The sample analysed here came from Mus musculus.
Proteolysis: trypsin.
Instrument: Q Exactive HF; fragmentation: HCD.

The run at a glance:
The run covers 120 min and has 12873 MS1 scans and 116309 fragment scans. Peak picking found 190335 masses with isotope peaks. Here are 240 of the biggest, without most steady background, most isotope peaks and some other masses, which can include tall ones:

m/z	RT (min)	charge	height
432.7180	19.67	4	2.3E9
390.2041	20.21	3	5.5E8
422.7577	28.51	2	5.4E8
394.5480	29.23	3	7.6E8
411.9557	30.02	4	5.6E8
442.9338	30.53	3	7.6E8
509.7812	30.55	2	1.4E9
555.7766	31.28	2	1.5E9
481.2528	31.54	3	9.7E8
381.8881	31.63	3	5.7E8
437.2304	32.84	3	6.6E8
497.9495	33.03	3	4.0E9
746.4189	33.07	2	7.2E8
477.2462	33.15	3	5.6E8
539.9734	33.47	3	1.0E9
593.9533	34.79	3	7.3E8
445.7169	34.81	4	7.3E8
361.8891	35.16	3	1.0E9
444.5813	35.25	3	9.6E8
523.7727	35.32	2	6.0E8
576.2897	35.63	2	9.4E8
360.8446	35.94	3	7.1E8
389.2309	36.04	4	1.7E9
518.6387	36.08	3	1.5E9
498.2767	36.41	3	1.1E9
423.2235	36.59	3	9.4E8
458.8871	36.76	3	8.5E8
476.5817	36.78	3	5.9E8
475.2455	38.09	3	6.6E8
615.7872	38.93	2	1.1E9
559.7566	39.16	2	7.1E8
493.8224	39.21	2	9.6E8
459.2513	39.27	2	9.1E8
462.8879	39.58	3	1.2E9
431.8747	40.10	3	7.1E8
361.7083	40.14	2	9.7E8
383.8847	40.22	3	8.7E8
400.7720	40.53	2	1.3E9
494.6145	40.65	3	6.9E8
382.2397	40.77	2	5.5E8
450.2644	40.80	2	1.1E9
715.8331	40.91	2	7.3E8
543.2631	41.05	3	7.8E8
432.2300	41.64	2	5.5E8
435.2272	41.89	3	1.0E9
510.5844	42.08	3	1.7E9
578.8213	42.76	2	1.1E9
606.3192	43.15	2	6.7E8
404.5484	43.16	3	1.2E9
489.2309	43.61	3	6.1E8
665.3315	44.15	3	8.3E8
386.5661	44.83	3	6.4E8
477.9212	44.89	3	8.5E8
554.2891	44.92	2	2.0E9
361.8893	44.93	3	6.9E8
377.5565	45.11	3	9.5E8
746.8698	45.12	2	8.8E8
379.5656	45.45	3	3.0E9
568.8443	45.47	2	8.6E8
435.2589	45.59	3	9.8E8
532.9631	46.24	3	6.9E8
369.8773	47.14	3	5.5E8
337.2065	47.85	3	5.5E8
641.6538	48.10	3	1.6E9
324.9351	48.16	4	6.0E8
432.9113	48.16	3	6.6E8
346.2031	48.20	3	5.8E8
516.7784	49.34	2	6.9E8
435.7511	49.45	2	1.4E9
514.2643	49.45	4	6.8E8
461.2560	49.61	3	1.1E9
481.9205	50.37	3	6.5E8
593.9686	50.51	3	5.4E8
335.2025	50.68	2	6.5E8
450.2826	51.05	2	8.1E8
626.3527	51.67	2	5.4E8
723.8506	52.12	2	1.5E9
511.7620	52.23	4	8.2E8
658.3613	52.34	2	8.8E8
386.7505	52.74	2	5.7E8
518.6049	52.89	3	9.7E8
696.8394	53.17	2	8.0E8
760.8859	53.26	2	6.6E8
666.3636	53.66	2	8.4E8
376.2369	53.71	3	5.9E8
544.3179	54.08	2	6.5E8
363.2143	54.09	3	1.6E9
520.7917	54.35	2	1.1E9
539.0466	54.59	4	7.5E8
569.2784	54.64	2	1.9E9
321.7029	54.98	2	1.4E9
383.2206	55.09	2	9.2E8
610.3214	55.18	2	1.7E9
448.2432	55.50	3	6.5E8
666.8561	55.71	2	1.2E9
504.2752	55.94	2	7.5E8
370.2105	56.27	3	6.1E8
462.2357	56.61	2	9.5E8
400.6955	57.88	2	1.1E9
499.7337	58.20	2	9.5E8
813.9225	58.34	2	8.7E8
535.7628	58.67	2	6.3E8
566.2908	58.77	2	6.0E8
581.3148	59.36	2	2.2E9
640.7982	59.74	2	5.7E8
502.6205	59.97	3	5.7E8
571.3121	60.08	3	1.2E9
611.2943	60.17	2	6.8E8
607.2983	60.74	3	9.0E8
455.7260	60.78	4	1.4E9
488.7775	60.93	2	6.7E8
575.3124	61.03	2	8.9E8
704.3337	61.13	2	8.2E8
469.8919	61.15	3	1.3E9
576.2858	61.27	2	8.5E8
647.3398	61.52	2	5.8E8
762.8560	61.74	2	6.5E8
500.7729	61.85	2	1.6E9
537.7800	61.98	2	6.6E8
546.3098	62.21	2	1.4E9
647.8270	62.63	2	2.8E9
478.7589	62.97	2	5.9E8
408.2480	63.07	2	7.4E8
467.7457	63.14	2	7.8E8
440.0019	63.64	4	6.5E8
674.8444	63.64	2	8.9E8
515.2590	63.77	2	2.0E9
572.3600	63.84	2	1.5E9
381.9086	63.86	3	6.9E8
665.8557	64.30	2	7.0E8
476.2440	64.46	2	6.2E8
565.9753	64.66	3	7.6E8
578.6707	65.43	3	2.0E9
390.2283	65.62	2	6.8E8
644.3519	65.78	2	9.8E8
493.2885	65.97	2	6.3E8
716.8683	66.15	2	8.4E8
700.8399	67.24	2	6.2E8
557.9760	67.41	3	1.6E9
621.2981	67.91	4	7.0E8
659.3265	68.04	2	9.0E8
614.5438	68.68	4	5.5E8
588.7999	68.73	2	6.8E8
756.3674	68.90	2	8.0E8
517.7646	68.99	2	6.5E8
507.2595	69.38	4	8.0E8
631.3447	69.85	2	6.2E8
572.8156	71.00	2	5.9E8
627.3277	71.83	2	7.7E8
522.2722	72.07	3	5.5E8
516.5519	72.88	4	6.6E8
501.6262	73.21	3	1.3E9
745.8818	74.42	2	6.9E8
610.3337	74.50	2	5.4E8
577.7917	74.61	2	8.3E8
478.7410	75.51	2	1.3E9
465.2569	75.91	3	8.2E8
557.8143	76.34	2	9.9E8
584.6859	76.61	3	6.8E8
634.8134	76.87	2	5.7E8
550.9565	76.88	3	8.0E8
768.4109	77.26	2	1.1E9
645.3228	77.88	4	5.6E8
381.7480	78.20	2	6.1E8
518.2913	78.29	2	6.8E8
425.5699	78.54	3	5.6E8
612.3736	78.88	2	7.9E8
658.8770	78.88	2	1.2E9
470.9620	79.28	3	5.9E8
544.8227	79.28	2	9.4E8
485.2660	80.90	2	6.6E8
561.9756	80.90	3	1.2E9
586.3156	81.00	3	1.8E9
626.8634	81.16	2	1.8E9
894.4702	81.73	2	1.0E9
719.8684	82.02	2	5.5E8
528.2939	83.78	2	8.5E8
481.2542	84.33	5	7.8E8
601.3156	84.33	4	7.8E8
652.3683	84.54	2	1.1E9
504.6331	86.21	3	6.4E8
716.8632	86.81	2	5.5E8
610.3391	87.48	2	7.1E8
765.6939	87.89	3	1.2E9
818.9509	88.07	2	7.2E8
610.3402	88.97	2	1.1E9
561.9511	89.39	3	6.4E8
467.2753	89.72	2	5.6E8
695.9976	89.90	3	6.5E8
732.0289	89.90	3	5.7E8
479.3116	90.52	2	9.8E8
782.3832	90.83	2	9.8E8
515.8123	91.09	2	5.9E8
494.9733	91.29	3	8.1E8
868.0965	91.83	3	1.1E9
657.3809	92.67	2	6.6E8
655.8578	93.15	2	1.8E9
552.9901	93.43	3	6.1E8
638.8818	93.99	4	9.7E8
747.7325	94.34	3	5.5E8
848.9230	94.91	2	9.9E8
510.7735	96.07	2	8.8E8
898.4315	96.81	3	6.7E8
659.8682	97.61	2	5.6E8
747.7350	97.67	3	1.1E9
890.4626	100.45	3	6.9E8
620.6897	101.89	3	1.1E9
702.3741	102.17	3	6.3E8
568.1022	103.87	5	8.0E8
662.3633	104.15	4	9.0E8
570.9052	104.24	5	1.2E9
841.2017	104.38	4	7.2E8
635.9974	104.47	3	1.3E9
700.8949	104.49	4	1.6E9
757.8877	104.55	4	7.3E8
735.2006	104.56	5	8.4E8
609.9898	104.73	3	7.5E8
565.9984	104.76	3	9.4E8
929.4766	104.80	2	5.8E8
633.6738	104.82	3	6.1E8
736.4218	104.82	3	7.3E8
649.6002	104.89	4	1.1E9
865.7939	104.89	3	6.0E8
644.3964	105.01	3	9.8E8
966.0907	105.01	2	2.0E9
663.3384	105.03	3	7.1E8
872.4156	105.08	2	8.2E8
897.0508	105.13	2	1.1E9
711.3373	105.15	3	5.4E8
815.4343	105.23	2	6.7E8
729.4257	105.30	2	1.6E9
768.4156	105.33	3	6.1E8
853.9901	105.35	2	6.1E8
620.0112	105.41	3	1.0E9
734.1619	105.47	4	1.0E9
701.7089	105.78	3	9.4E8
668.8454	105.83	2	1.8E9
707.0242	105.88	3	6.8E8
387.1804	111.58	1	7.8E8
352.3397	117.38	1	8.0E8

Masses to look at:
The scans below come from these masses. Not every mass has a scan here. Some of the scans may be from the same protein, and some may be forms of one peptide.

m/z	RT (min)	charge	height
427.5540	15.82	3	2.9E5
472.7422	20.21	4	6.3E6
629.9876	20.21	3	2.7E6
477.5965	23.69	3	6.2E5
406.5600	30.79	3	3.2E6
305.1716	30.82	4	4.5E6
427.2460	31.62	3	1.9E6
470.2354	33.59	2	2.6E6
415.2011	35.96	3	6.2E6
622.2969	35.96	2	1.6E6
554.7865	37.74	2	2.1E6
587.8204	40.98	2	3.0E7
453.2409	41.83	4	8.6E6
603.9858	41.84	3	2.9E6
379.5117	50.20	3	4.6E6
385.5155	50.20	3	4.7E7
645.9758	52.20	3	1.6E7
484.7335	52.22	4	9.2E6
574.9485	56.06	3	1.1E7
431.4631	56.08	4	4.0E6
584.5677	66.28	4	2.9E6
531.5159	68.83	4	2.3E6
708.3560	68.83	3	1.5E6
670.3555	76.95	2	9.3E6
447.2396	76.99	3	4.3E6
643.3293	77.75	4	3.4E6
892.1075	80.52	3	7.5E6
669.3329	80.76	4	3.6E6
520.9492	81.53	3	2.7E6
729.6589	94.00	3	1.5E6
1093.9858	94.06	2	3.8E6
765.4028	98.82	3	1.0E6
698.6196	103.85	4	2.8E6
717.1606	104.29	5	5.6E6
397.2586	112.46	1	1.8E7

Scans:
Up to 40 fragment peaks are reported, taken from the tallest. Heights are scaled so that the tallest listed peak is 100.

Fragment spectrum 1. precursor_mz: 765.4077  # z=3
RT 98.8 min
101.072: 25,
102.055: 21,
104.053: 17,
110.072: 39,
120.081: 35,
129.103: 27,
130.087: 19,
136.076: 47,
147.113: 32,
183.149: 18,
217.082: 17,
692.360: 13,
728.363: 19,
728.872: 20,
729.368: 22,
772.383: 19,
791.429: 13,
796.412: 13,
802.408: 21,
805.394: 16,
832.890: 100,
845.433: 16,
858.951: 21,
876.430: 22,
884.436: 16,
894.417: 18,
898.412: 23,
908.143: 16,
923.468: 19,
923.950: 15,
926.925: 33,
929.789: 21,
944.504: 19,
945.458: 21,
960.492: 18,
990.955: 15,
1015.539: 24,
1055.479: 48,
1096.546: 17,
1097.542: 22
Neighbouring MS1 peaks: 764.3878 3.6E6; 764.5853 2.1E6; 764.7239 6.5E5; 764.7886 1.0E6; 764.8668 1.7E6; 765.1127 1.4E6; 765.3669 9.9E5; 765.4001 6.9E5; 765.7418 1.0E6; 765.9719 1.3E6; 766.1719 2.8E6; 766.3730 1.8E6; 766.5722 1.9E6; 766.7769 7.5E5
Peak labels:
- 101.072: Q immonium
- 102.055: E immonium
- 129.103: y1-H2O+
- 130.087: y1-NH3+
- 147.113: y1+
- 845.433: y7+
- 944.504: y8+
- 1015.539: y9+
Top candidate: AAQASLNALNDPIAVEQALQEK (prob. 60%)

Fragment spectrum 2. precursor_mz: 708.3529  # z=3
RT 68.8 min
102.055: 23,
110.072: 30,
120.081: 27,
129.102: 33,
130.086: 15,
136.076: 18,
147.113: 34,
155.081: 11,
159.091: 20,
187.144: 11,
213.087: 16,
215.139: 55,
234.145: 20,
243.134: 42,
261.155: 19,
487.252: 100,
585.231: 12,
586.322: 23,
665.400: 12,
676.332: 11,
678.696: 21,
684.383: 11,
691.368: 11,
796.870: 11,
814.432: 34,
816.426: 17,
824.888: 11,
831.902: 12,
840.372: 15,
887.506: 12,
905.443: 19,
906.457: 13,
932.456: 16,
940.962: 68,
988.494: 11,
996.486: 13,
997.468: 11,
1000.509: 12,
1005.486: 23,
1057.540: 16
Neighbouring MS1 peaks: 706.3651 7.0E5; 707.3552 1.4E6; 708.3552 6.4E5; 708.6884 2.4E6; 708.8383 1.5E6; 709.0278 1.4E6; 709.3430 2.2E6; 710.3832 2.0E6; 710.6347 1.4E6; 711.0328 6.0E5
Peak labels:
- 102.055: E immonium
- 110.072: H immonium
- 120.081: F immonium
- 129.102: y1-H2O+
- 130.086: y1-NH3+
- 136.076: Y immonium
- 147.113: y1+
- 215.139: a2+
- 234.145: y2+
- 243.134: b2+
- 831.902: y14++
- 905.443: y15++
- 932.456: y16-NH3++
- 940.962: y16++
- 1005.486: y17++
Top candidate: LEAFNSRYEELSHLAESK (prob. 90%)
Likely co-fragmented peptide: ETEGWDIVPENK [z=2] - y2+ 261.155, y4+ 487.252, y5+ 586.322, y7+ 814.432, y8+ 1000.509, y9+ 1057.540

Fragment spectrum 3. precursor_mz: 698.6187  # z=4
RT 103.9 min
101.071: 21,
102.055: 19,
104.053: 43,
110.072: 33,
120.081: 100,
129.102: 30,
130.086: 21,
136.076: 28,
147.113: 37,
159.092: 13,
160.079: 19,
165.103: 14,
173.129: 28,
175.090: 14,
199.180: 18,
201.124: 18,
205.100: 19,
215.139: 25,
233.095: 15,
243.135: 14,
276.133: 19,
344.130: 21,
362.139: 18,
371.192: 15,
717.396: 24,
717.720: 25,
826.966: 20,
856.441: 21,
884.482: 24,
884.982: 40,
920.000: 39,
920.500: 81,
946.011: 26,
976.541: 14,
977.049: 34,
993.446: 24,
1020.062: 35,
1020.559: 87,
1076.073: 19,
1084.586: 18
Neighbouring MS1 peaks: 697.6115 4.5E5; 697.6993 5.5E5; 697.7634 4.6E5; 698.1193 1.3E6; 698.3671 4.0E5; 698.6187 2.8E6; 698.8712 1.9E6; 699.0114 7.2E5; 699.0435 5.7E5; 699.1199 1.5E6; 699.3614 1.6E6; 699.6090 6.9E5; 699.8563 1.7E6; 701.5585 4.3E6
Peak labels:
- 101.071: Q immonium
- 102.055: E immonium
- 104.053: M immonium
- 120.081: F immonium
- 129.102: y1-H2O+
- 130.086: y1-NH3+
- 136.076: Y immonium
- 147.113: y1+
- 205.100: a2+
- 233.095: b2+
- 344.130: b3-H2O+
- 362.139: b3+
- 826.966: y14++
- 884.482: y15++
- 884.982: y15++ M+1
- 920.000: y16++
- 920.500: y16++ M+1
- 976.541: y17++
- 977.049: y17++ M+1
- 1020.062: y18++
- 1020.559: y18++ M+1
Top candidate: MTELFQSLADLNNVRFSAYRTAIK as its M+3 isotope (prob. 70%); else MTELFQ(deam)SLADLNNVRFSAYRTAIK as its M+2 isotope (prob. 20%)

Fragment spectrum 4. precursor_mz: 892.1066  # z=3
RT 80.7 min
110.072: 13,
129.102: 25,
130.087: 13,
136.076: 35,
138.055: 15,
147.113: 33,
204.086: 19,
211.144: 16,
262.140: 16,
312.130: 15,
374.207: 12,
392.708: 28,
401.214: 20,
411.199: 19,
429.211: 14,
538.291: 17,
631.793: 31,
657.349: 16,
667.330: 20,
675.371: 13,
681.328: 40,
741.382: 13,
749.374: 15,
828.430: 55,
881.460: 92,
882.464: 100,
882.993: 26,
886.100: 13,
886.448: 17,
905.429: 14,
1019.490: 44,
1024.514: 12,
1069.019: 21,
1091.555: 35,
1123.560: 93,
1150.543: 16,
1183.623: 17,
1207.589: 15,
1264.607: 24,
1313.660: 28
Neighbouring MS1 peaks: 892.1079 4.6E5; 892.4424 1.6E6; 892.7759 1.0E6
Peak labels:
- 129.102: y1-H2O+
- 130.087: y1-NH3+
- 136.076: Y immonium
- 147.113: y1+
- 262.140: y2+
- 392.708: b6++
- 538.291: y4+
- 631.793: b10++
- 681.328: b11++
- 749.374: y6-NH3+
- 886.100: prec-H2O+++
- 905.429: b15++
- 1019.490: b17++
- 1069.019: b18++
- 1150.543: b19++
- 1264.607: b21++
- 1313.660: y11+
Top candidate: IRRNEDEEGYVPTSYVEVYLDK (prob. 90%)

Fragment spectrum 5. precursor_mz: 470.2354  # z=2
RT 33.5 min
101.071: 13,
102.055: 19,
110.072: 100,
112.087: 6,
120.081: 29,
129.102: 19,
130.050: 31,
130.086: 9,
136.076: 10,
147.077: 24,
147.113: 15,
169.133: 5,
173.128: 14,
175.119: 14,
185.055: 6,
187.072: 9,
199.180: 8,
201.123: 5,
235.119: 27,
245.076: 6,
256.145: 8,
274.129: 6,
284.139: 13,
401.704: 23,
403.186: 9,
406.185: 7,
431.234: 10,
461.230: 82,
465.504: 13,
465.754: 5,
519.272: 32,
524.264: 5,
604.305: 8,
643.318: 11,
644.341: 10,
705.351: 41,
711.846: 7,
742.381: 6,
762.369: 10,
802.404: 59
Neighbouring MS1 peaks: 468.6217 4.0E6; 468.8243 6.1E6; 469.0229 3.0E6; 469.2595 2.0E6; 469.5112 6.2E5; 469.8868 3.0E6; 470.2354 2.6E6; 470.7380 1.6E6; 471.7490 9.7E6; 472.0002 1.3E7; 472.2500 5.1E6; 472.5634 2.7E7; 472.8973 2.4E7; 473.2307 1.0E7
Peak labels:
- 101.071: Q immonium
- 110.072: H immonium
- 112.087: R-NH3 immonium
- 175.119: y1+
- 235.119: b2+
- 256.145: int PW-CO
- 284.139: int PW
- 401.704: y6++
- 403.186: b3-H2O+
- 406.185: y3+
- 461.230: prec-H2O++
- 519.272: y4+
- 705.351: y5+
- 802.404: y6+
Top candidate: HPWICQR (prob. 99%)

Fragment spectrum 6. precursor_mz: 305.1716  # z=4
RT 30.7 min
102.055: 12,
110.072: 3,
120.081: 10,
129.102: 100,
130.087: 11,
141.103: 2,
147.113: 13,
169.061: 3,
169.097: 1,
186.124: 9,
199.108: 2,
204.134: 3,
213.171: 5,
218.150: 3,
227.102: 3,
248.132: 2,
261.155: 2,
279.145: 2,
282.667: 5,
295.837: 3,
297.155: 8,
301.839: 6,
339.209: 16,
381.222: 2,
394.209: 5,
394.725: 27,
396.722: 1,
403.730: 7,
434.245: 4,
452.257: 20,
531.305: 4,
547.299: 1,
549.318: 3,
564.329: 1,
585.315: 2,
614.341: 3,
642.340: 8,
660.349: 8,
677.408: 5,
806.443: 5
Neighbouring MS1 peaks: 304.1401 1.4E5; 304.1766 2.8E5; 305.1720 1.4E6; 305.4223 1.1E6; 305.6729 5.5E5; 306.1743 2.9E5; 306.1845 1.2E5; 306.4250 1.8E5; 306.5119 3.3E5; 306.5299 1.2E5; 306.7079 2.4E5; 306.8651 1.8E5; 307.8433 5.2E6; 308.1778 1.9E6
Peak labels:
- 102.055: a1+
- 120.081: F immonium
- 129.102: y1-H2O+
- 130.087: y1-NH3+
- 147.113: y1+
- 169.061: b2-H2O+
- 186.124: y2-H2O+
- 199.108: int PE-CO
- 204.134: y2+
- 227.102: int PE
- 261.155: y3+
- 282.667: y5++
- 297.155: b3-H2O+
- 301.839: y8+++
- 339.209: y6++
- 394.209: b4-H2O+
- 394.725: y7-H2O++
- 396.722: b7-H2O++
- 403.730: y7++
- 452.257: y8++
- 547.299: y5-NH3+
- 564.329: y5+
- 677.408: y6+
Top candidate: EGKPELRFGGK (prob. 99%)

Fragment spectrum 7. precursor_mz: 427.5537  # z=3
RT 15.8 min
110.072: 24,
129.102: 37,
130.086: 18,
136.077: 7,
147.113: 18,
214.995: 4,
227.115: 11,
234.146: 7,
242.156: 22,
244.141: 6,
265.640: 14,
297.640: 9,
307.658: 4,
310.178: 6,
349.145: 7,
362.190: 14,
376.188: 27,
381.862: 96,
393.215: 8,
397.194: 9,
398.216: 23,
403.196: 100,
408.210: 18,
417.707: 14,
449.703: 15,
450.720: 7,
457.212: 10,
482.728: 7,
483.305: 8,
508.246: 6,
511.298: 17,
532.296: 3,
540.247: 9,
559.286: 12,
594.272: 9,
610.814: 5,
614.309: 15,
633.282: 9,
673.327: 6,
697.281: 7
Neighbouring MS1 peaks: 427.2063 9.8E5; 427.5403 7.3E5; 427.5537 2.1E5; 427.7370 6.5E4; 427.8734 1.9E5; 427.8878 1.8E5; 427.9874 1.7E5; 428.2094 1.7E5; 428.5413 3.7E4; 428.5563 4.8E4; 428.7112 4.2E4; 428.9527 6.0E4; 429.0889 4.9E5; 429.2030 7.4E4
Peak labels:
- 129.102: y1-H2O+
- 130.086: y1-NH3+
- 147.113: y1+
- 234.146: y2+
- 408.210: y4+
- 559.286: b5+
- 673.327: b6+
Top candidate: RTVSDNSLSSSK (prob. 90%)

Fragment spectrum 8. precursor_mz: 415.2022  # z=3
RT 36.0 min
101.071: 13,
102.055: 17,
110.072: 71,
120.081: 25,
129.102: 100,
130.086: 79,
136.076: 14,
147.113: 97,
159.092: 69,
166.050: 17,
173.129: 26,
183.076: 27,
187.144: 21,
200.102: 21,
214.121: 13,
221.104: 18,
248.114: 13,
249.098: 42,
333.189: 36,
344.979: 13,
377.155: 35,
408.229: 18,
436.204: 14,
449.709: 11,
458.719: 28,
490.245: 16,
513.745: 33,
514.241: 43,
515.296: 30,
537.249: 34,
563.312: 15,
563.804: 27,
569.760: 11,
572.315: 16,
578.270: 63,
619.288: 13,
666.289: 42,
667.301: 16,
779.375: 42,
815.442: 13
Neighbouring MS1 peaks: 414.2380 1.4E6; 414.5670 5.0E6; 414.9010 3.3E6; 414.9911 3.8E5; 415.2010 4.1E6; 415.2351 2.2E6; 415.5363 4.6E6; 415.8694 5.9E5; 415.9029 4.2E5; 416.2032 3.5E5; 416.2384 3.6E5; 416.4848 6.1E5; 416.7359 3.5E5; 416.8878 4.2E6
Peak labels:
- 101.071: Q immonium
- 102.055: E immonium
- 110.072: H immonium
- 129.102: y1-H2O+
- 130.086: y1-NH3+
- 147.113: y1+
- 159.092: W immonium
- 183.076: b2-NH3+
- 200.102: b2+
- 333.189: y2+
- 436.204: y3+
- 449.709: y7-H2O++
- 458.719: y7++
- 513.745: y8-H2O++
- 514.241: y8-NH3++
- 537.249: y4+
- 578.270: y9-NH3++
- 666.289: y5+
- 779.375: y6+
Top candidate: AQQHIETCWK (prob. 99%)

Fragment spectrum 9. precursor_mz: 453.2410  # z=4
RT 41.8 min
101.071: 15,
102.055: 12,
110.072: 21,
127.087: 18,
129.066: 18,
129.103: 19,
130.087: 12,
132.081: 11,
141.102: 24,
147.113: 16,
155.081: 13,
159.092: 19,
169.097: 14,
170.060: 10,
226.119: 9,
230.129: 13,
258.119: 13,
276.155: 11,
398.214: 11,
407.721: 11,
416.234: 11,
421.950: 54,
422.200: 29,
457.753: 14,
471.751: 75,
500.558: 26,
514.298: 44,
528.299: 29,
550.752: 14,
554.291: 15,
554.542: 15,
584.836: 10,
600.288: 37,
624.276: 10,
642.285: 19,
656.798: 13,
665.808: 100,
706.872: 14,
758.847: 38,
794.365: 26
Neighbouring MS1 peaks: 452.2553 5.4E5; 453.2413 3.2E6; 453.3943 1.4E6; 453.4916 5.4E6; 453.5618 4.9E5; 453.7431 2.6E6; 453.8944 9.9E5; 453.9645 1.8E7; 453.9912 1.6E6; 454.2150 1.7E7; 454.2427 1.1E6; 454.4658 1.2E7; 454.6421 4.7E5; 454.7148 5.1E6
Peak labels:
- 101.071: Q immonium
- 102.055: E immonium
- 110.072: H immonium
- 129.103: y1-H2O+
- 130.087: y1-NH3+
- 147.113: y1+
- 398.214: y3+
- 407.721: b7++
- 471.751: b8++
- 584.836: b10++
- 624.276: y5-H2O+
- 642.285: y5+
- 706.872: b12++
Top candidate: GRLEARMQILEDHNK (prob. 90%)

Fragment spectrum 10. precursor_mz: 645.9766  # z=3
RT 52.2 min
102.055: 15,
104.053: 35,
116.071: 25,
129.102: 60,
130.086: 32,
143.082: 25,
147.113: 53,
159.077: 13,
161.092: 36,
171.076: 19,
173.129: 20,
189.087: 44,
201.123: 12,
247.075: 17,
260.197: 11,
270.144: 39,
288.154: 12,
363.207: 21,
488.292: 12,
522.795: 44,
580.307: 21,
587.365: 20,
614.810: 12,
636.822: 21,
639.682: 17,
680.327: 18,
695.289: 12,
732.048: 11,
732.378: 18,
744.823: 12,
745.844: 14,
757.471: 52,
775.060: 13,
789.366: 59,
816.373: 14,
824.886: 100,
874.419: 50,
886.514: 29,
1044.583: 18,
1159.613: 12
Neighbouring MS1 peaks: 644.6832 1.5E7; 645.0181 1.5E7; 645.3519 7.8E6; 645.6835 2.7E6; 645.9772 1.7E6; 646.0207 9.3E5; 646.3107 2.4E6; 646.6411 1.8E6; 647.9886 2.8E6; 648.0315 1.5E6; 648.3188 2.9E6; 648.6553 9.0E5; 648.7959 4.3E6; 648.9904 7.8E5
Peak labels:
- 102.055: E immonium
- 104.053: M immonium
- 129.102: y1-H2O+
- 130.086: y1-NH3+
- 147.113: y1+
- 159.077: int AS
- 161.092: a2+
- 171.076: b2-H2O+
- 173.129: int TV-CO
- 189.087: b2+
- 201.123: int TV
- 260.197: y2+
- 270.144: b3-H2O+
- 288.154: b3+
- 363.207: y3+
- 614.810: y10++
- 680.327: y11++
- 745.844: y12++
- 789.366: y13++
- 816.373: y14-NH3++
- 824.886: y14++
- 874.419: y15++
Top candidate: STVASMMHRQETVDCLK (prob. 99%)

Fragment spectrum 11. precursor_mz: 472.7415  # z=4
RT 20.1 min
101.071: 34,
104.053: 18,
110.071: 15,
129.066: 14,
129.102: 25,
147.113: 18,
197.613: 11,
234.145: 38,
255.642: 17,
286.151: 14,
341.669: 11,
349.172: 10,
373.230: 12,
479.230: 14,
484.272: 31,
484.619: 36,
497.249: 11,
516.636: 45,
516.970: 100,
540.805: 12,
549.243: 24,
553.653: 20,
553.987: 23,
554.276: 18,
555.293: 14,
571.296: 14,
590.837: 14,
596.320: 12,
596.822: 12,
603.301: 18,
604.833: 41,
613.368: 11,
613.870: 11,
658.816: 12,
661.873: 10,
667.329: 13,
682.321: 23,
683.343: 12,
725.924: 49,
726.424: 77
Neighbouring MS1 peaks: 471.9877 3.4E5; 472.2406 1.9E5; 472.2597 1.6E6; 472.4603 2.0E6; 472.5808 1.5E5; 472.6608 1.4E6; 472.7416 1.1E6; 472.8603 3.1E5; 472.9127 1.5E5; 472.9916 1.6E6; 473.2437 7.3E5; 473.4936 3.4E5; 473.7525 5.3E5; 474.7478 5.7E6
Peak labels:
- 101.071: Q immonium
- 104.053: M immonium
- 129.102: y1-H2O+
- 147.113: y1+
- 234.145: y2+
- 349.172: y3+
- 540.805: b9++
- 554.276: y14+++
- 596.320: b10-NH3++
- 596.822: b10-NH3++ M+1
- 603.301: y10++
- 604.833: b10++
- 658.816: y11-NH3++
- 667.329: y11++
Top candidate: ARQQAQIRQQMAEDSK (prob. 99%)

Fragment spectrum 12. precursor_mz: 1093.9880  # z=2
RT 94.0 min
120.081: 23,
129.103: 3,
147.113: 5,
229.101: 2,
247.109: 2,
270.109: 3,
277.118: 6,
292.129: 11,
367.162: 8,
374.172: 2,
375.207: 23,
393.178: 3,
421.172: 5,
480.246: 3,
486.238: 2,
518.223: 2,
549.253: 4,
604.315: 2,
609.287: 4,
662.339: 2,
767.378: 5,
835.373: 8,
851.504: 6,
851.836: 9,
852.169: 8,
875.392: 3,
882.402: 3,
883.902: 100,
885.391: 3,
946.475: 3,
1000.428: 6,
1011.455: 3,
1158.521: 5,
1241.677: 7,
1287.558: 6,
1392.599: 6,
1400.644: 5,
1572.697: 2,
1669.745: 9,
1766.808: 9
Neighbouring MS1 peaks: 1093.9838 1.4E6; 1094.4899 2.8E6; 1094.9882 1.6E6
Peak labels:
- 120.081: F immonium
- 129.103: y1-H2O+
- 147.113: y1+
- 229.101: int PM
- 270.109: int PGD
- 277.118: int FE
- 292.129: b3+
- 367.162: int PPGD
- 374.172: int FEP
- 375.207: y3+
- 393.178: a4+
- 421.172: b4+
- 480.246: int PPGDI
- 486.238: y4-NH3+
- 518.223: b5+
- 604.315: y5+
- 609.287: int PPGDIE
- 767.378: y6+
- 835.373: y14++
- 875.392: y15-NH3++
- 882.402: y7+
- 883.902: y15++
- 1011.455: y8+
- 1158.521: y9+
- 1287.558: y10+
- 1400.644: y11+
- 1572.697: y13+
- 1669.745: y14+
- 1766.808: y15+
Top candidate: SGFEPPGDIEFEDYTQPMK (prob. 99%)

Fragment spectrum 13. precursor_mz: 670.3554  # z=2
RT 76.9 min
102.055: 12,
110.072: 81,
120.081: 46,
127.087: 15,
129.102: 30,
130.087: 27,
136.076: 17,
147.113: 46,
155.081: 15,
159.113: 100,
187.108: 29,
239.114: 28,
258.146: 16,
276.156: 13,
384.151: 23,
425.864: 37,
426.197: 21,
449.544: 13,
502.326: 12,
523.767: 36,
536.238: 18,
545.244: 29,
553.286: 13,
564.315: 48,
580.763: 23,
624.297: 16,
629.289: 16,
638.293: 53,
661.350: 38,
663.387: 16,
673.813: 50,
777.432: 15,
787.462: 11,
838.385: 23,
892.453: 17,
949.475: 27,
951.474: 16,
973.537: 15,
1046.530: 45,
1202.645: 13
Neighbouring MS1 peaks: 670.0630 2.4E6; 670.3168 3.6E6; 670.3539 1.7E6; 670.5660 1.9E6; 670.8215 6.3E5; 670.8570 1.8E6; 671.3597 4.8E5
Peak labels:
- 102.055: E immonium
- 110.072: H immonium
- 129.102: y1-H2O+
- 130.087: y1-NH3+
- 147.113: y1+
- 239.114: b2+
- 258.146: y2-H2O+
- 276.156: y2+
- 502.326: y4+
- 661.350: prec-H2O++
- 787.462: y7+
- 838.385: b7+
- 951.474: b8+
- 973.537: y8+
- 1202.645: y10+
Top candidate: HTQWGIDILEK (prob. 99%)

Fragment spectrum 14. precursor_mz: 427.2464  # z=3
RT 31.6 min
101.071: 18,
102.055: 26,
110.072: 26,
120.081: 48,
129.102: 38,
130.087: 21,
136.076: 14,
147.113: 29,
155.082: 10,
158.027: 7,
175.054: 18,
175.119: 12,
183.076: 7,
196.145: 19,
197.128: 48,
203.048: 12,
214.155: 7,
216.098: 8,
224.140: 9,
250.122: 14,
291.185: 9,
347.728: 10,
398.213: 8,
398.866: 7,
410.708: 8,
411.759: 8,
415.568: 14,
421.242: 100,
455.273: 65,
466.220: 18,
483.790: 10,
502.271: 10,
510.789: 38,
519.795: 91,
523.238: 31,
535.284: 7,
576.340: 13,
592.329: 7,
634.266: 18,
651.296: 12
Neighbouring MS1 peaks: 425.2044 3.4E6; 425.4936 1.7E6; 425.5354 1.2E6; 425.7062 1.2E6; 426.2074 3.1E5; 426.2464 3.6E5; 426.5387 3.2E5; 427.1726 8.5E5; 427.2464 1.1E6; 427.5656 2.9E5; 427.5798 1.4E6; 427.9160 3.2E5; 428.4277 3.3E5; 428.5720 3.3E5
Peak labels:
- 101.071: a1+
- 102.055: E immonium
- 110.072: H immonium
- 175.119: y1+
- 214.155: a2+
- 216.098: int SQ
- 224.140: b2-H2O+
- 291.185: y4++
- 347.728: y5++
- 411.759: y6++
- 421.242: prec-H2O+++
- 455.273: y7++
- 510.789: y8-H2O++
- 519.795: y8++
- 576.340: y9++
Top candidate: QLESQLHRLR (prob. 99%)

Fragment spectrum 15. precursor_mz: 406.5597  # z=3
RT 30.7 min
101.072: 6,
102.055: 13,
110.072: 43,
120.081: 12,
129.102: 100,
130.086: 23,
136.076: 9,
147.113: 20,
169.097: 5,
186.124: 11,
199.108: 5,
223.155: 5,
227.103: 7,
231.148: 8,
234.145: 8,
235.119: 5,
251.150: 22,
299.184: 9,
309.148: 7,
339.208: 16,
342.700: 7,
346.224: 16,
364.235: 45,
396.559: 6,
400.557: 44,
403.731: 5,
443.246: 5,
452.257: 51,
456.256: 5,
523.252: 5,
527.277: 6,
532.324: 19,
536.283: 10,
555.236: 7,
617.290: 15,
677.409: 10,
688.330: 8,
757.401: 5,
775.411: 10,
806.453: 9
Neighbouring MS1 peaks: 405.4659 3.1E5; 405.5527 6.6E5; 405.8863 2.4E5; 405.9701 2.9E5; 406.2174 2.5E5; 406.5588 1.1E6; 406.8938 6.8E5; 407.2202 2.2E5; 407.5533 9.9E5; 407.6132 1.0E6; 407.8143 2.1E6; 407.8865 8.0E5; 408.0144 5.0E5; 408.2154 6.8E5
Same neutral mass as scan 6, in a different charge state and at about the same time. Shared peaks include scan 6's y1+, y6+, y6++, y7++ and y8++.
Peak labels:
- 102.055: a1+
- 120.081: F immonium
- 129.102: y1-H2O+
- 130.086: y1-NH3+
- 147.113: y1+
- 186.124: y2-H2O+
- 339.208: y6++
- 400.557: prec-H2O+++
- 403.731: y7++
- 452.257: y8++
- 523.252: b5-H2O+
- 527.277: b10-H2O++
- 536.283: b10++
- 677.409: y6+
- 806.453: y7+
Top candidate: EGKPELRFGGK (prob. 90%)

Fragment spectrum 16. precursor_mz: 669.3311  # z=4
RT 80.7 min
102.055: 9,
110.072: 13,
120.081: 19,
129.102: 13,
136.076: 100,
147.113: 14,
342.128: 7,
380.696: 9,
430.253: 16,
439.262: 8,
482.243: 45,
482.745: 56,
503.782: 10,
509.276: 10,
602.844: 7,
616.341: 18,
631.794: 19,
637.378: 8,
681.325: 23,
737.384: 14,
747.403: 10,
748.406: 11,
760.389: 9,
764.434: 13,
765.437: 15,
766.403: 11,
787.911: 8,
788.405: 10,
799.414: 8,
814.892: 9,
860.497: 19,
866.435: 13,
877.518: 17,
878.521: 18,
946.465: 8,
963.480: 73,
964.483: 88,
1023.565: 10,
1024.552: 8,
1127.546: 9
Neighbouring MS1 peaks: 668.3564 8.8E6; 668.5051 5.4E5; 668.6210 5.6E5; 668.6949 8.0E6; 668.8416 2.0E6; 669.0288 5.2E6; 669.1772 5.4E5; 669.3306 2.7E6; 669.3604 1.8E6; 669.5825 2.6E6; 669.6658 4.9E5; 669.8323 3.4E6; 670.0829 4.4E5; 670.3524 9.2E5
The same neutral mass as scan 4, at another charge and at about the same time. Recurring here: scan 4's b10++, b11++ and y1+.
Peak labels:
- 102.055: E immonium
- 129.102: y1-H2O+
- 136.076: Y immonium
- 147.113: y1+
- 631.794: b10++
- 681.325: b11++
- 766.403: y6+
- 788.405: y13++
- 814.892: b14-H2O++
Top candidate: IRRNEDEEGYVPTSYVEVYLDK (prob. 60%)
Likely co-fragmented peptide: QLKPPAELYPEDINTFK [z=3] - y4+ 509.276, y6+ 737.384, b7+ 764.434, b8+ 877.518, y8+ 963.480

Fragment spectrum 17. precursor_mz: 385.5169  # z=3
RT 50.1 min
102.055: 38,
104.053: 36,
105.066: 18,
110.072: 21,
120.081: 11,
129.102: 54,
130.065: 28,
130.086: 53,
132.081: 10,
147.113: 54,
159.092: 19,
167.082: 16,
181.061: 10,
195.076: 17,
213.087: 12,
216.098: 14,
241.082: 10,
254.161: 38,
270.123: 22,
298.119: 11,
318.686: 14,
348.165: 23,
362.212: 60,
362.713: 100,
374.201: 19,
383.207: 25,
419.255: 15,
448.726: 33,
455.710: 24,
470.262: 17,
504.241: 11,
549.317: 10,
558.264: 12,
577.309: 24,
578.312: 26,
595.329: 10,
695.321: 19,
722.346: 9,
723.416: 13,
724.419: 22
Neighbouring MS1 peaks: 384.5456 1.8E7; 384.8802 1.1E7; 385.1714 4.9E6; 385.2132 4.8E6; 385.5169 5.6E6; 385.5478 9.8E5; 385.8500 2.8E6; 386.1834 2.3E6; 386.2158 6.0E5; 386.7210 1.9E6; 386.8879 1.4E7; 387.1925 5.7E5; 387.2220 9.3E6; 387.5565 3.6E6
Peak labels:
- 102.055: a1+
- 104.053: M immonium
- 120.081: F immonium
- 129.102: y1-H2O+
- 130.086: y1-NH3+
- 147.113: y1+
- 159.092: W immonium
- 241.082: b2-H2O+
- 318.686: y4++
- 374.201: y5-H2O++
- 383.207: y5++
- 448.726: y6++
- 504.241: y7-H2O++
Top candidate: EEMERFWK (prob. 99%)

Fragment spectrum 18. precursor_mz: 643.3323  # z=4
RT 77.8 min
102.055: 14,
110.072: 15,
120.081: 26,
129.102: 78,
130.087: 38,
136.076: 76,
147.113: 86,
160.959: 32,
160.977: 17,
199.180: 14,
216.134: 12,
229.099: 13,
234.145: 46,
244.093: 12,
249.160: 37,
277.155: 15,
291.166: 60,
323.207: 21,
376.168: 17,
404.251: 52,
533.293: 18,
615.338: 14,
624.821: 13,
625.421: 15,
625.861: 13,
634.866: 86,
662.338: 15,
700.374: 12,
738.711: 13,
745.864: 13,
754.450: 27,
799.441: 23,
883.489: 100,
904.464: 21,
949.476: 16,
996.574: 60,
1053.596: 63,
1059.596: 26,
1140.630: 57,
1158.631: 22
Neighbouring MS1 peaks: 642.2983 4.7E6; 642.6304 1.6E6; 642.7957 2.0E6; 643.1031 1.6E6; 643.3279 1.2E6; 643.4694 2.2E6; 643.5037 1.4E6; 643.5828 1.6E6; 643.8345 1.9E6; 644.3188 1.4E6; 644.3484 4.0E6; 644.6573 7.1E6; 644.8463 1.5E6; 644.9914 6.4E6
Peak labels:
- 102.055: a1+
- 129.102: y1-H2O+
- 130.087: y1-NH3+
- 147.113: y1+
- 244.093: b2+
- 624.821: y11++
- 738.711: y19+++
- 745.864: y13++
- 949.476: b8-H2O+
Top candidate: ENLPRLDELNQTGQTLREQMGK (prob. 60%)

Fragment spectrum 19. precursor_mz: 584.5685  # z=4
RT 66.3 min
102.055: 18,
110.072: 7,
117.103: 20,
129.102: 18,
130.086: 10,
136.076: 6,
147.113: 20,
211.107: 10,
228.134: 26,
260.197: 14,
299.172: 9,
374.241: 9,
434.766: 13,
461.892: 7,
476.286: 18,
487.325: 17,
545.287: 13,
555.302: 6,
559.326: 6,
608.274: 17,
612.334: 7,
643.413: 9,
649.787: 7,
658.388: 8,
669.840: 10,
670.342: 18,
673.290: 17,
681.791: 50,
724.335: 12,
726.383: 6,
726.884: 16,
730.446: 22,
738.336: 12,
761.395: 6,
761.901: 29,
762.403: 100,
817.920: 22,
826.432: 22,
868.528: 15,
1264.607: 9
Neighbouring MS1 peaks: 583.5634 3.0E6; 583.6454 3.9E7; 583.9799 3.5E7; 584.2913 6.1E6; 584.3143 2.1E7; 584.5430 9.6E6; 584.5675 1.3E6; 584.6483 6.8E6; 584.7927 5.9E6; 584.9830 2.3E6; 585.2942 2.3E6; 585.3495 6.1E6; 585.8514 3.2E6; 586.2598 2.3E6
Peak labels:
- 102.055: E immonium
- 110.072: H immonium
- 129.102: y1-H2O+
- 130.086: y1-NH3+
- 147.113: y1+
- 260.197: y2+
- 555.302: b5+
Top candidate: ARAQQLELEEGLSSHQPSLIK as its M+1 isotope (prob. 60%)

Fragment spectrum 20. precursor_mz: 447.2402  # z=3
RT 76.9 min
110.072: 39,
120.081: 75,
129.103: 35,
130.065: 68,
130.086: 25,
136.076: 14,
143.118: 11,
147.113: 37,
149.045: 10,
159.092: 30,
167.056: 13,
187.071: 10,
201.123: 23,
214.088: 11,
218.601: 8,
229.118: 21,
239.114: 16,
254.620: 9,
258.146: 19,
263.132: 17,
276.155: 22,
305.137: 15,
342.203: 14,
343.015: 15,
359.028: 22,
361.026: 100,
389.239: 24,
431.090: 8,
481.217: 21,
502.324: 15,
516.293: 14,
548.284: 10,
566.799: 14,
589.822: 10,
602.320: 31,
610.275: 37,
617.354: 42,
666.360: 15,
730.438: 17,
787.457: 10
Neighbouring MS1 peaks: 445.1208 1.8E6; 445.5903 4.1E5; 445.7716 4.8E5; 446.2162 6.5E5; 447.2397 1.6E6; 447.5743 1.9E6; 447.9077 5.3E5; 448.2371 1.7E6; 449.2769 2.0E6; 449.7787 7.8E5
Same neutral mass as scan 13, at another charge and at about the same time. Shared peaks include that scan's b2+, y1+, y2+, y4+ and y7+.
Peak labels:
- 110.072: H immonium
- 129.103: y1-H2O+
- 130.086: y1-NH3+
- 147.113: y1+
- 159.092: W immonium
- 239.114: b2+
- 258.146: y2-H2O+
- 276.155: y2+
- 342.203: int IDI
- 389.239: y3+
- 502.324: y4+
- 610.275: b5+
- 617.354: y5+
- 730.438: y6+
- 787.457: y7+
Top candidate: HTQWGIDILEK (prob. 99%)

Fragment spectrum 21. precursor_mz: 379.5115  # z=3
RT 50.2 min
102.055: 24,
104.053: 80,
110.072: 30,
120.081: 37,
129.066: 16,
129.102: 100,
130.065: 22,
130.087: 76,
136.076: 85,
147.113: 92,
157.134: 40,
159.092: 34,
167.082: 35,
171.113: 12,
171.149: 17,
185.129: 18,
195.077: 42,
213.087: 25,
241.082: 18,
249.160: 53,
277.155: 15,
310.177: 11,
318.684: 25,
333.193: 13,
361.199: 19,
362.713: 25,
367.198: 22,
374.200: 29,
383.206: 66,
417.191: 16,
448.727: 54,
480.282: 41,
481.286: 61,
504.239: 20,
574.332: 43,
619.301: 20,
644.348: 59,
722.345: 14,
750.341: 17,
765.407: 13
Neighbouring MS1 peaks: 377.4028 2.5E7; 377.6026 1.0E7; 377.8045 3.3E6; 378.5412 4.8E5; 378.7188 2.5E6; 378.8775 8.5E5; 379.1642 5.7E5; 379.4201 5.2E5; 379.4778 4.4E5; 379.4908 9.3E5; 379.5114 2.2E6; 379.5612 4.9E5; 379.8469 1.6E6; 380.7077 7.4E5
Against scan 17, this peptide measures about 18.02 Da lighter. The peaks in common include scan 17's y1+, y4++, y5++ and y6++.
Peak labels:
- 102.055: a1+
- 104.053: M immonium
- 120.081: F immonium
- 129.102: y1-H2O+
- 130.087: y1-NH3+
- 147.113: y1+
- 159.092: W immonium
- 213.087: a2+
- 241.082: b2+
- 318.684: y4++
- 333.193: y2+
- 374.200: y5-H2O++
- 383.206: y5++
- 417.191: int MER
- 448.727: y6++
- 504.239: y7++
- 619.301: int ERFW
- 765.407: y5+
Top candidate: EE(-h2o)MERFWK (prob. 70%); else E(-h2o)EMERFWK (prob. 20%)

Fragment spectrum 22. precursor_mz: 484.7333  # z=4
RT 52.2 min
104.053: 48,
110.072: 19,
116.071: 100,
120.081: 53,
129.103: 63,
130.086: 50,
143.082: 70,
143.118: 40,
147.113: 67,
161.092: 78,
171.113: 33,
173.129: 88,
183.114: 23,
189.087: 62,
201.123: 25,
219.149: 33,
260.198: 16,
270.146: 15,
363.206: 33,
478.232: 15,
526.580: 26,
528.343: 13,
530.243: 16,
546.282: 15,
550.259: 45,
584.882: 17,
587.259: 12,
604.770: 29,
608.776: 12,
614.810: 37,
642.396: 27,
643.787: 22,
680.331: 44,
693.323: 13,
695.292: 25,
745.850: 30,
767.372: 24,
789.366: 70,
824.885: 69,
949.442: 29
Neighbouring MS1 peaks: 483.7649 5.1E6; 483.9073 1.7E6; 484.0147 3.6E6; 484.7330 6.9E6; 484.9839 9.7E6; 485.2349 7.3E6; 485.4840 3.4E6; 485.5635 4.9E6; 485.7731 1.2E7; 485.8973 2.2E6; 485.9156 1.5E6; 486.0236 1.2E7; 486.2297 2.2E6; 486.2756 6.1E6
The same neutral mass as scan 10, at another charge and at about the same time. Shared peaks include scan 10's y1+, y2+, y3+, y10++, y11++, y12++, y13++ and y14++.
Peak labels:
- 104.053: M immonium
- 110.072: H immonium
- 129.103: y1-H2O+
- 130.086: y1-NH3+
- 143.118: int VA-CO
- 147.113: y1+
- 161.092: a2+
- 171.113: int VA
- 173.129: int TV-CO
- 183.114: int TV-H2O
- 189.087: b2+
- 201.123: int TV
- 260.198: y2+
- 270.146: b3-H2O+
- 363.206: y3+
- 478.232: y4+
- 526.580: y13+++
- 546.282: y9++
- 550.259: y14+++
- 614.810: y10++
- 680.331: y11++
- 745.850: y12++
- 789.366: y13++
- 824.885: y14++
Top candidate: STVASMMHRQETVDCLK (prob. 99%)

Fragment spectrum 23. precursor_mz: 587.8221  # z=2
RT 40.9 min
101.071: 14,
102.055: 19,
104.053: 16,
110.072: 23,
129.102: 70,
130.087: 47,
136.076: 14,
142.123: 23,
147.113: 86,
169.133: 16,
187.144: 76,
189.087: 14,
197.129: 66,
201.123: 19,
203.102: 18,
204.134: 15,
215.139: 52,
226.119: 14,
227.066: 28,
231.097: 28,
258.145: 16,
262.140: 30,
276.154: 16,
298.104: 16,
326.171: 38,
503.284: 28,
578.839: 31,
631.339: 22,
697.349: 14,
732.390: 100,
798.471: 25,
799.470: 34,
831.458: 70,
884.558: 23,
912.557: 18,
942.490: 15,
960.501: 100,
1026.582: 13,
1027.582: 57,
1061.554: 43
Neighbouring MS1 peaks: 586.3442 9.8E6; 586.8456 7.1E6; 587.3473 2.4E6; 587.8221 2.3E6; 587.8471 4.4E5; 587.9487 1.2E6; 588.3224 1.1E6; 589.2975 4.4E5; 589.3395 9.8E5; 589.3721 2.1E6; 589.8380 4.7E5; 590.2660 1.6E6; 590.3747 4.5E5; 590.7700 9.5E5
Peak labels:
- 101.071: Q immonium
- 102.055: E immonium
- 129.102: y1-H2O+
- 130.087: y1-NH3+
- 147.113: y1+
- 187.144: a2+
- 197.129: b2-H2O+
- 201.123: int VT
- 203.102: int TE-CO
- 215.139: b2+
- 231.097: int TE
- 258.145: y2-H2O+
- 276.154: y2+
- 326.171: b3-H2O+
- 503.284: y4+
- 631.339: y5+
- 732.390: y6+
- 831.458: y7+
- 942.490: y8-H2O+
- 960.501: y8+
- 1061.554: y9+
Top candidate: LTEVTQNIEK (prob. 99%)

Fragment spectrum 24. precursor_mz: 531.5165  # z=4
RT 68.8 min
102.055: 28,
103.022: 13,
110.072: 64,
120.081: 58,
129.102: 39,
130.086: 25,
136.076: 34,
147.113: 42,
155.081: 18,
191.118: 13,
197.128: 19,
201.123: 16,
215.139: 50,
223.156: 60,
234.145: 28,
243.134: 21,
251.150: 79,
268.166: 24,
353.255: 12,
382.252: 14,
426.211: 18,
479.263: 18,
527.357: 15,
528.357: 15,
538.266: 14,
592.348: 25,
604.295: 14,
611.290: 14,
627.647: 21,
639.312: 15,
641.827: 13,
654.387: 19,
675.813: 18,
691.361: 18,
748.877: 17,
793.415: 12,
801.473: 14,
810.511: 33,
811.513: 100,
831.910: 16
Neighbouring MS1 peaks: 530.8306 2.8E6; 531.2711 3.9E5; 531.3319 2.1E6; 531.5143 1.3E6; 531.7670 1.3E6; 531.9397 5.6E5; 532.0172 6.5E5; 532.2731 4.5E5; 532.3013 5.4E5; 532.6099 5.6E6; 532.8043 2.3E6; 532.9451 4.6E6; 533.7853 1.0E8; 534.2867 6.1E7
The same neutral mass as scan 2, at another charge and at about the same time. Recurring here: scan 2's b2+, y1+, y2+ and y14++.
Peak labels:
- 102.055: E immonium
- 110.072: H immonium
- 120.081: F immonium
- 129.102: y1-H2O+
- 130.086: y1-NH3+
- 136.076: Y immonium
- 147.113: y1+
- 215.139: a2+
- 234.145: y2+
- 243.134: b2+
- 627.647: y16+++
- 831.910: y14++
Top candidate: LEAFNSRYEELSHLAESK (prob. 60%)

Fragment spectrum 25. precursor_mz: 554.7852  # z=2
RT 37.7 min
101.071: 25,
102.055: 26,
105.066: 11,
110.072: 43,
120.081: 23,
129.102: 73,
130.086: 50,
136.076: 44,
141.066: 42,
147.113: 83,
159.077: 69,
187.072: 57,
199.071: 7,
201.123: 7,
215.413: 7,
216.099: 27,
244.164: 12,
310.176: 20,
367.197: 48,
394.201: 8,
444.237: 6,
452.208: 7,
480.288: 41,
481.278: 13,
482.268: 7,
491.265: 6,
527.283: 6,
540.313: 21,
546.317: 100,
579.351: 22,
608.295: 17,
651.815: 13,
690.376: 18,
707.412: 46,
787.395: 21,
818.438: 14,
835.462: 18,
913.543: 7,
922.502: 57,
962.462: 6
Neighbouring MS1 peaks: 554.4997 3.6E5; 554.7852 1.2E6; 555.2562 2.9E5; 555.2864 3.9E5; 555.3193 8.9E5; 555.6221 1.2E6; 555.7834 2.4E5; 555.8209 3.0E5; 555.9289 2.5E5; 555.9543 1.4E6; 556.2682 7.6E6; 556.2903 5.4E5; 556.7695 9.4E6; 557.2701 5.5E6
Peak labels:
- 101.071: Q immonium
- 102.055: E immonium
- 129.102: y1-H2O+
- 130.086: y1-NH3+
- 136.076: Y immonium
- 147.113: y1+
- 159.077: a2+
- 187.072: b2+
- 216.099: int SQ
- 310.176: y2+
- 367.197: y3+
- 480.288: y4+
- 579.351: y5+
- 690.376: y6-NH3+
- 707.412: y6+
- 818.438: y7-NH3+
- 835.462: y7+
- 922.502: y8+
- 962.462: b9+
Top candidate: GESQQVLGYK (prob. 99%)

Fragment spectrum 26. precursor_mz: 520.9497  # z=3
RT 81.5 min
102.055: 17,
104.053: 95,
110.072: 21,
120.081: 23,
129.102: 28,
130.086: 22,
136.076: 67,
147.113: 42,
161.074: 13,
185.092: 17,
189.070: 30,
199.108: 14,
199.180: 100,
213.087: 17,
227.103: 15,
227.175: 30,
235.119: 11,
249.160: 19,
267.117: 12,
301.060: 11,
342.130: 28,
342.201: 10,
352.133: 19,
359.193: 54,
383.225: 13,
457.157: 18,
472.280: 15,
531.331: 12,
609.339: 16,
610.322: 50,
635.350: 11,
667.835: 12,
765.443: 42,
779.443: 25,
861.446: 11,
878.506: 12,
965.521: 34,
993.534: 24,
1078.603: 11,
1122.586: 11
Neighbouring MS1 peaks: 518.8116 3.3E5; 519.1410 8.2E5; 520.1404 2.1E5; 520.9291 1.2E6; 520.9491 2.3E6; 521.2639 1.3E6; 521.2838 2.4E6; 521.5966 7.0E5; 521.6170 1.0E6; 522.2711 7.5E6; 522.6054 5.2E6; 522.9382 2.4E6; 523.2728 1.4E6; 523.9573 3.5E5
Peak labels:
- 102.055: E immonium
- 110.072: H immonium
- 129.102: y1-H2O+
- 130.086: y1-NH3+
- 147.113: y1+
- 185.092: int DP-CO
- 199.108: int PE-CO
- 199.180: a2+
- 213.087: int DP
- 227.103: int PE
- 227.175: b2+
- 342.130: int DPE
- 342.201: b3+
- 359.193: y3+
- 457.157: int DPED
- 472.280: y4+
- 609.339: y5+
- 610.322: y11++
- 667.835: y12++
- 779.443: y7+
- 878.506: y8+
- 993.534: y9+
- 1122.586: y10+
Top candidate: LLDPEDVAVHLPDK (prob. 99%)

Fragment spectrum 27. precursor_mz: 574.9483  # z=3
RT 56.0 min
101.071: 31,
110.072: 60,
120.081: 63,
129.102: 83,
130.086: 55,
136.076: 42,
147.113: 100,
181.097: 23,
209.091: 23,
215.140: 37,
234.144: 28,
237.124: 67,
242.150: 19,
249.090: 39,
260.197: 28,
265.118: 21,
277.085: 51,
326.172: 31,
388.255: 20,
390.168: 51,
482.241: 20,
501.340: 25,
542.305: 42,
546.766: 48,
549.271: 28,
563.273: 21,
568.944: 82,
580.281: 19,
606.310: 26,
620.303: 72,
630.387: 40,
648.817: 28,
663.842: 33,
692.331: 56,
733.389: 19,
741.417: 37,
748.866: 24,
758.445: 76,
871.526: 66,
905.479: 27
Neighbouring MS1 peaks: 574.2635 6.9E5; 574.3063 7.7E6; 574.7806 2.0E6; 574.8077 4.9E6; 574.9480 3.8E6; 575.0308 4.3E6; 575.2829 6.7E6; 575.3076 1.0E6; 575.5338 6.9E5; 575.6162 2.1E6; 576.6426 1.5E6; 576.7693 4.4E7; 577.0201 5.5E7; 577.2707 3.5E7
Peak labels:
- 110.072: H immonium
- 120.081: F immonium
- 129.102: y1-H2O+
- 130.086: y1-NH3+
- 147.113: y1+
- 209.091: b2-H2O+
- 234.144: y2+
- 482.241: b8-H2O++
- 546.766: b9-H2O++
- 568.944: prec-H2O+++
- 580.281: y9++
- 620.303: b10-H2O++
- 648.817: y10++
- 692.331: y11++
- 748.866: y12++
Top candidate: EPLSHRFNEFMTSK (prob. 90%)

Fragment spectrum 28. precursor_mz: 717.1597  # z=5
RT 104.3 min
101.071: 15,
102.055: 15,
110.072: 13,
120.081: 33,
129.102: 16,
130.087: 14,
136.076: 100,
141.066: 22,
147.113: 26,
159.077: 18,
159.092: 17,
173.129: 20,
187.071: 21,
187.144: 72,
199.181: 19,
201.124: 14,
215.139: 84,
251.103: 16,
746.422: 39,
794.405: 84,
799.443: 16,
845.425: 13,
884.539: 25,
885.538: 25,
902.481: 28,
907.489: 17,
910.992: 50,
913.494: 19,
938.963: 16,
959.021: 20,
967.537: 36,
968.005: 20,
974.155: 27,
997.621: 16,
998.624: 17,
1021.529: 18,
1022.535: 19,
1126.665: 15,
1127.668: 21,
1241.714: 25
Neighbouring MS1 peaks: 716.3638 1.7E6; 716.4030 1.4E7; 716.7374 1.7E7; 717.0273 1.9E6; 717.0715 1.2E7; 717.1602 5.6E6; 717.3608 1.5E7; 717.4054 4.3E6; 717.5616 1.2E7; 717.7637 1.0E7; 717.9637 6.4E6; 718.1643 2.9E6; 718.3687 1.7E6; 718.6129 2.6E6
Peak labels:
- 101.071: Q immonium
- 102.055: E immonium
- 110.072: H immonium
- 120.081: F immonium
- 129.102: y1-H2O+
- 130.087: y1-NH3+
- 136.076: Y immonium
- 147.113: y1+
- 159.077: a2+
- 159.092: W immonium
- 187.071: b2+
- 746.422: y6+
- 845.425: y13++
Top candidate: ADYSLILQRFNQEQWEYYHTHIPNIFQK (prob. 60%)
Likely co-fragmented peptide: TLIPRGVFLENLGNTDFIK [z=3] - b2+ 215.139, y7+ 794.405, b8+ 884.539, y8+ 907.489, b9+ 997.621, y9+ 1021.529, b10+ 1126.665

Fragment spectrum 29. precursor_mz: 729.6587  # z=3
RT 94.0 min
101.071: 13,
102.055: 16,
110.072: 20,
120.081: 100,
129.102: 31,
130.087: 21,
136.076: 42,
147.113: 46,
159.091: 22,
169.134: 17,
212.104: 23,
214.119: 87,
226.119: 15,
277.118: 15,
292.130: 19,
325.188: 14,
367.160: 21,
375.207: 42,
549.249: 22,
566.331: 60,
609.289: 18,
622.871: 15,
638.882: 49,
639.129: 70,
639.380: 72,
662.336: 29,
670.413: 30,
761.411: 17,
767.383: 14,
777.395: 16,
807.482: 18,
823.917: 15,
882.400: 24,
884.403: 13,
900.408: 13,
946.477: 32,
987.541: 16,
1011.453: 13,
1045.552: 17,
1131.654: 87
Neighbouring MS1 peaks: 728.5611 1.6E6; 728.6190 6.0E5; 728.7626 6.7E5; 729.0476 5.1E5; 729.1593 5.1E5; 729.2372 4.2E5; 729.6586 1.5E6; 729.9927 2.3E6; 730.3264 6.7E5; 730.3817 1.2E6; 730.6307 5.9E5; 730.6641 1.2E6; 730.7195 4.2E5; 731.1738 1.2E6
Same neutral mass as scan 12, at another charge and at about the same time. Shared peaks include scan 12's b3+, y1+, y3+, y6+, y7+ and y8+.
Peak labels:
- 101.071: Q immonium
- 102.055: E immonium
- 120.081: F immonium
- 129.102: y1-H2O+
- 130.087: y1-NH3+
- 136.076: Y immonium
- 147.113: y1+
- 292.130: b3+
- 367.160: int PPGD
- 375.207: y3+
- 609.289: int PPGDIE
- 767.383: y6+
- 882.400: y7+
- 900.408: b9+
- 1011.453: y8+
Top candidate: SGFEPPGDIEFEDYTQPMK (prob. 90%)

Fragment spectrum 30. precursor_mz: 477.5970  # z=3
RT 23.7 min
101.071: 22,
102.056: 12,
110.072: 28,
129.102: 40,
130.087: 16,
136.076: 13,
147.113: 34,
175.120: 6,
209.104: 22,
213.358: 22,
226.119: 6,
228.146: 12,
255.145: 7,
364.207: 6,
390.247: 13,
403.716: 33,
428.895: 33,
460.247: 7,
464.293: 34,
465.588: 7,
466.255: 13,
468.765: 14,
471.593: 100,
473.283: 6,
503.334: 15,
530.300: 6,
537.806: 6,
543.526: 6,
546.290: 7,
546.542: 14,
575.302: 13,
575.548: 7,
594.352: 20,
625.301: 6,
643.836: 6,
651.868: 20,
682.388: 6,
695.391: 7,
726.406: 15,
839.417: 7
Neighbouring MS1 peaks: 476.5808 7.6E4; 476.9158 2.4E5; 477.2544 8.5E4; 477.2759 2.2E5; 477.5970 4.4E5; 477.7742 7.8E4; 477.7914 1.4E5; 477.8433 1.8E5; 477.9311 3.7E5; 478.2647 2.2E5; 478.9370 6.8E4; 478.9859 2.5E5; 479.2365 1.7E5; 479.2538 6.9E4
Peak labels:
- 101.071: a1+
- 102.056: E immonium
- 129.102: y1-H2O+
- 130.087: y1-NH3+
- 147.113: y1+
- 390.247: y3+
- 471.593: prec-H2O+++
- 473.283: y8++
- 503.334: y4+
- 537.806: y9++
- 594.352: y10++
- 625.301: b5-NH3+
- 651.868: y11++
Top candidate: QDLERASQLSRK (prob. 98%)

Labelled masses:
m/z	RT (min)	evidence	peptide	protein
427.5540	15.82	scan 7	RTVSDNSLSSSK	Fnbp1
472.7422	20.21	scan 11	ARQQAQIRQQMAEDSK	Fnbp1
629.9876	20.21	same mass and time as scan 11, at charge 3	ARQQAQIRQQMAEDSK	Fnbp1
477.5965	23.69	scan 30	QDLERASQLSRK	Utrn
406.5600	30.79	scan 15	EGKPELRFGGK	Fnbp1
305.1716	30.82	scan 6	EGKPELRFGGK	Fnbp1
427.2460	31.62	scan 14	QLESQLHRLR	Utrn
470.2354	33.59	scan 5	HPWICQR	Camk2d
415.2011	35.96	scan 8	AQQHIETCWK	Fnbp1
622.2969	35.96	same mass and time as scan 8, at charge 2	AQQHIETCWK	Fnbp1
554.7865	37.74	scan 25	GESQQVLGYK	Utrn
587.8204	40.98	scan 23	LTEVTQNIEK	Fnbp1
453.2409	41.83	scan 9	GRLEARMQILEDHNK	Utrn
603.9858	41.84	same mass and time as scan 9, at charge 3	GRLEARMQILEDHNK	Utrn
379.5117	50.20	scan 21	EE(-h2o)MERFWK (site uncertain)	Sdhc
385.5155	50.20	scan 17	EEMERFWK	Sdhc
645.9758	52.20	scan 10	STVASMMHRQETVDCLK	Camk2d
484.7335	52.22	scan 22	STVASMMHRQETVDCLK	Camk2d
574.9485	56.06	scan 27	EPLSHRFNEFMTSK	Fnbp1
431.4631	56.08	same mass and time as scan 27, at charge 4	EPLSHRFNEFMTSK	Fnbp1
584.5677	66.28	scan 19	ARAQQLELEEGLSSHQPSLIK as its M+1 isotope (uncertain)	Utrn, if the peptide is right
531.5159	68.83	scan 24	LEAFNSRYEELSHLAESK (uncertain)	Utrn, if the peptide is right
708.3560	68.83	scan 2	LEAFNSRYEELSHLAESK	Utrn
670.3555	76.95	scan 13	HTQWGIDILEK	Fnbp1
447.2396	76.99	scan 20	HTQWGIDILEK	Fnbp1
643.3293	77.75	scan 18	ENLPRLDELNQTGQTLREQMGK (uncertain)	Utrn, if the peptide is right
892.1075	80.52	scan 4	IRRNEDEEGYVPTSYVEVYLDK	Fnbp1
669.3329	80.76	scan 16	IRRNEDEEGYVPTSYVEVYLDK (uncertain)	Fnbp1, if the peptide is right
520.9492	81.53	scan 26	LLDPEDVAVHLPDK	Utrn
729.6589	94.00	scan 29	SGFEPPGDIEFEDYTQPMK	Fnbp1
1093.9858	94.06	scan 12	SGFEPPGDIEFEDYTQPMK	Fnbp1
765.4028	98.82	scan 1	AAQASLNALNDPIAVEQALQEK (uncertain)	Utrn, if the peptide is right
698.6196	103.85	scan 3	MTELFQSLADLNNVRFSAYRTAIK as its M+3 isotope (uncertain)	Utrn
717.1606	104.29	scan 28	ADYSLILQRFNQEQWEYYHTHIPNIFQK (uncertain)	Fnbp1, if the peptide is right
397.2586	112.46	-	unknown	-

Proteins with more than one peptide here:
- Scans 2, 3, 9, 14, 25, 26 and 30: 7 peptides of Utrophin (Utrn, E9Q6R7). These scans cover residues 227-240, 1311-1328, 1537-1548, 2081-2090, 2843-2866 and 3324-3348 of its 3430 residues. Scans 1, 18, 19 and 24 may belong here too.
- Scans 4, 6, 7, 8, 11, 12, 13, 15, 20, 23, 27 and 29: 9 peptides of Formin-binding protein 1 (Fnbp1, Q80TY0). These scans cover residues 17-27, 123-132, 172-187, 274-315, 364-377, 457-466 and 590-611 of its 616 residues. Scans 16 and 28 may belong here too.
- Scans 5, 10 and 22: 2 peptides of Calcium/calmodulin-dependent protein kinase type II subunit delta (Camk2d, Q6PHZ2). These scans cover residues 269-292 of its 499 residues.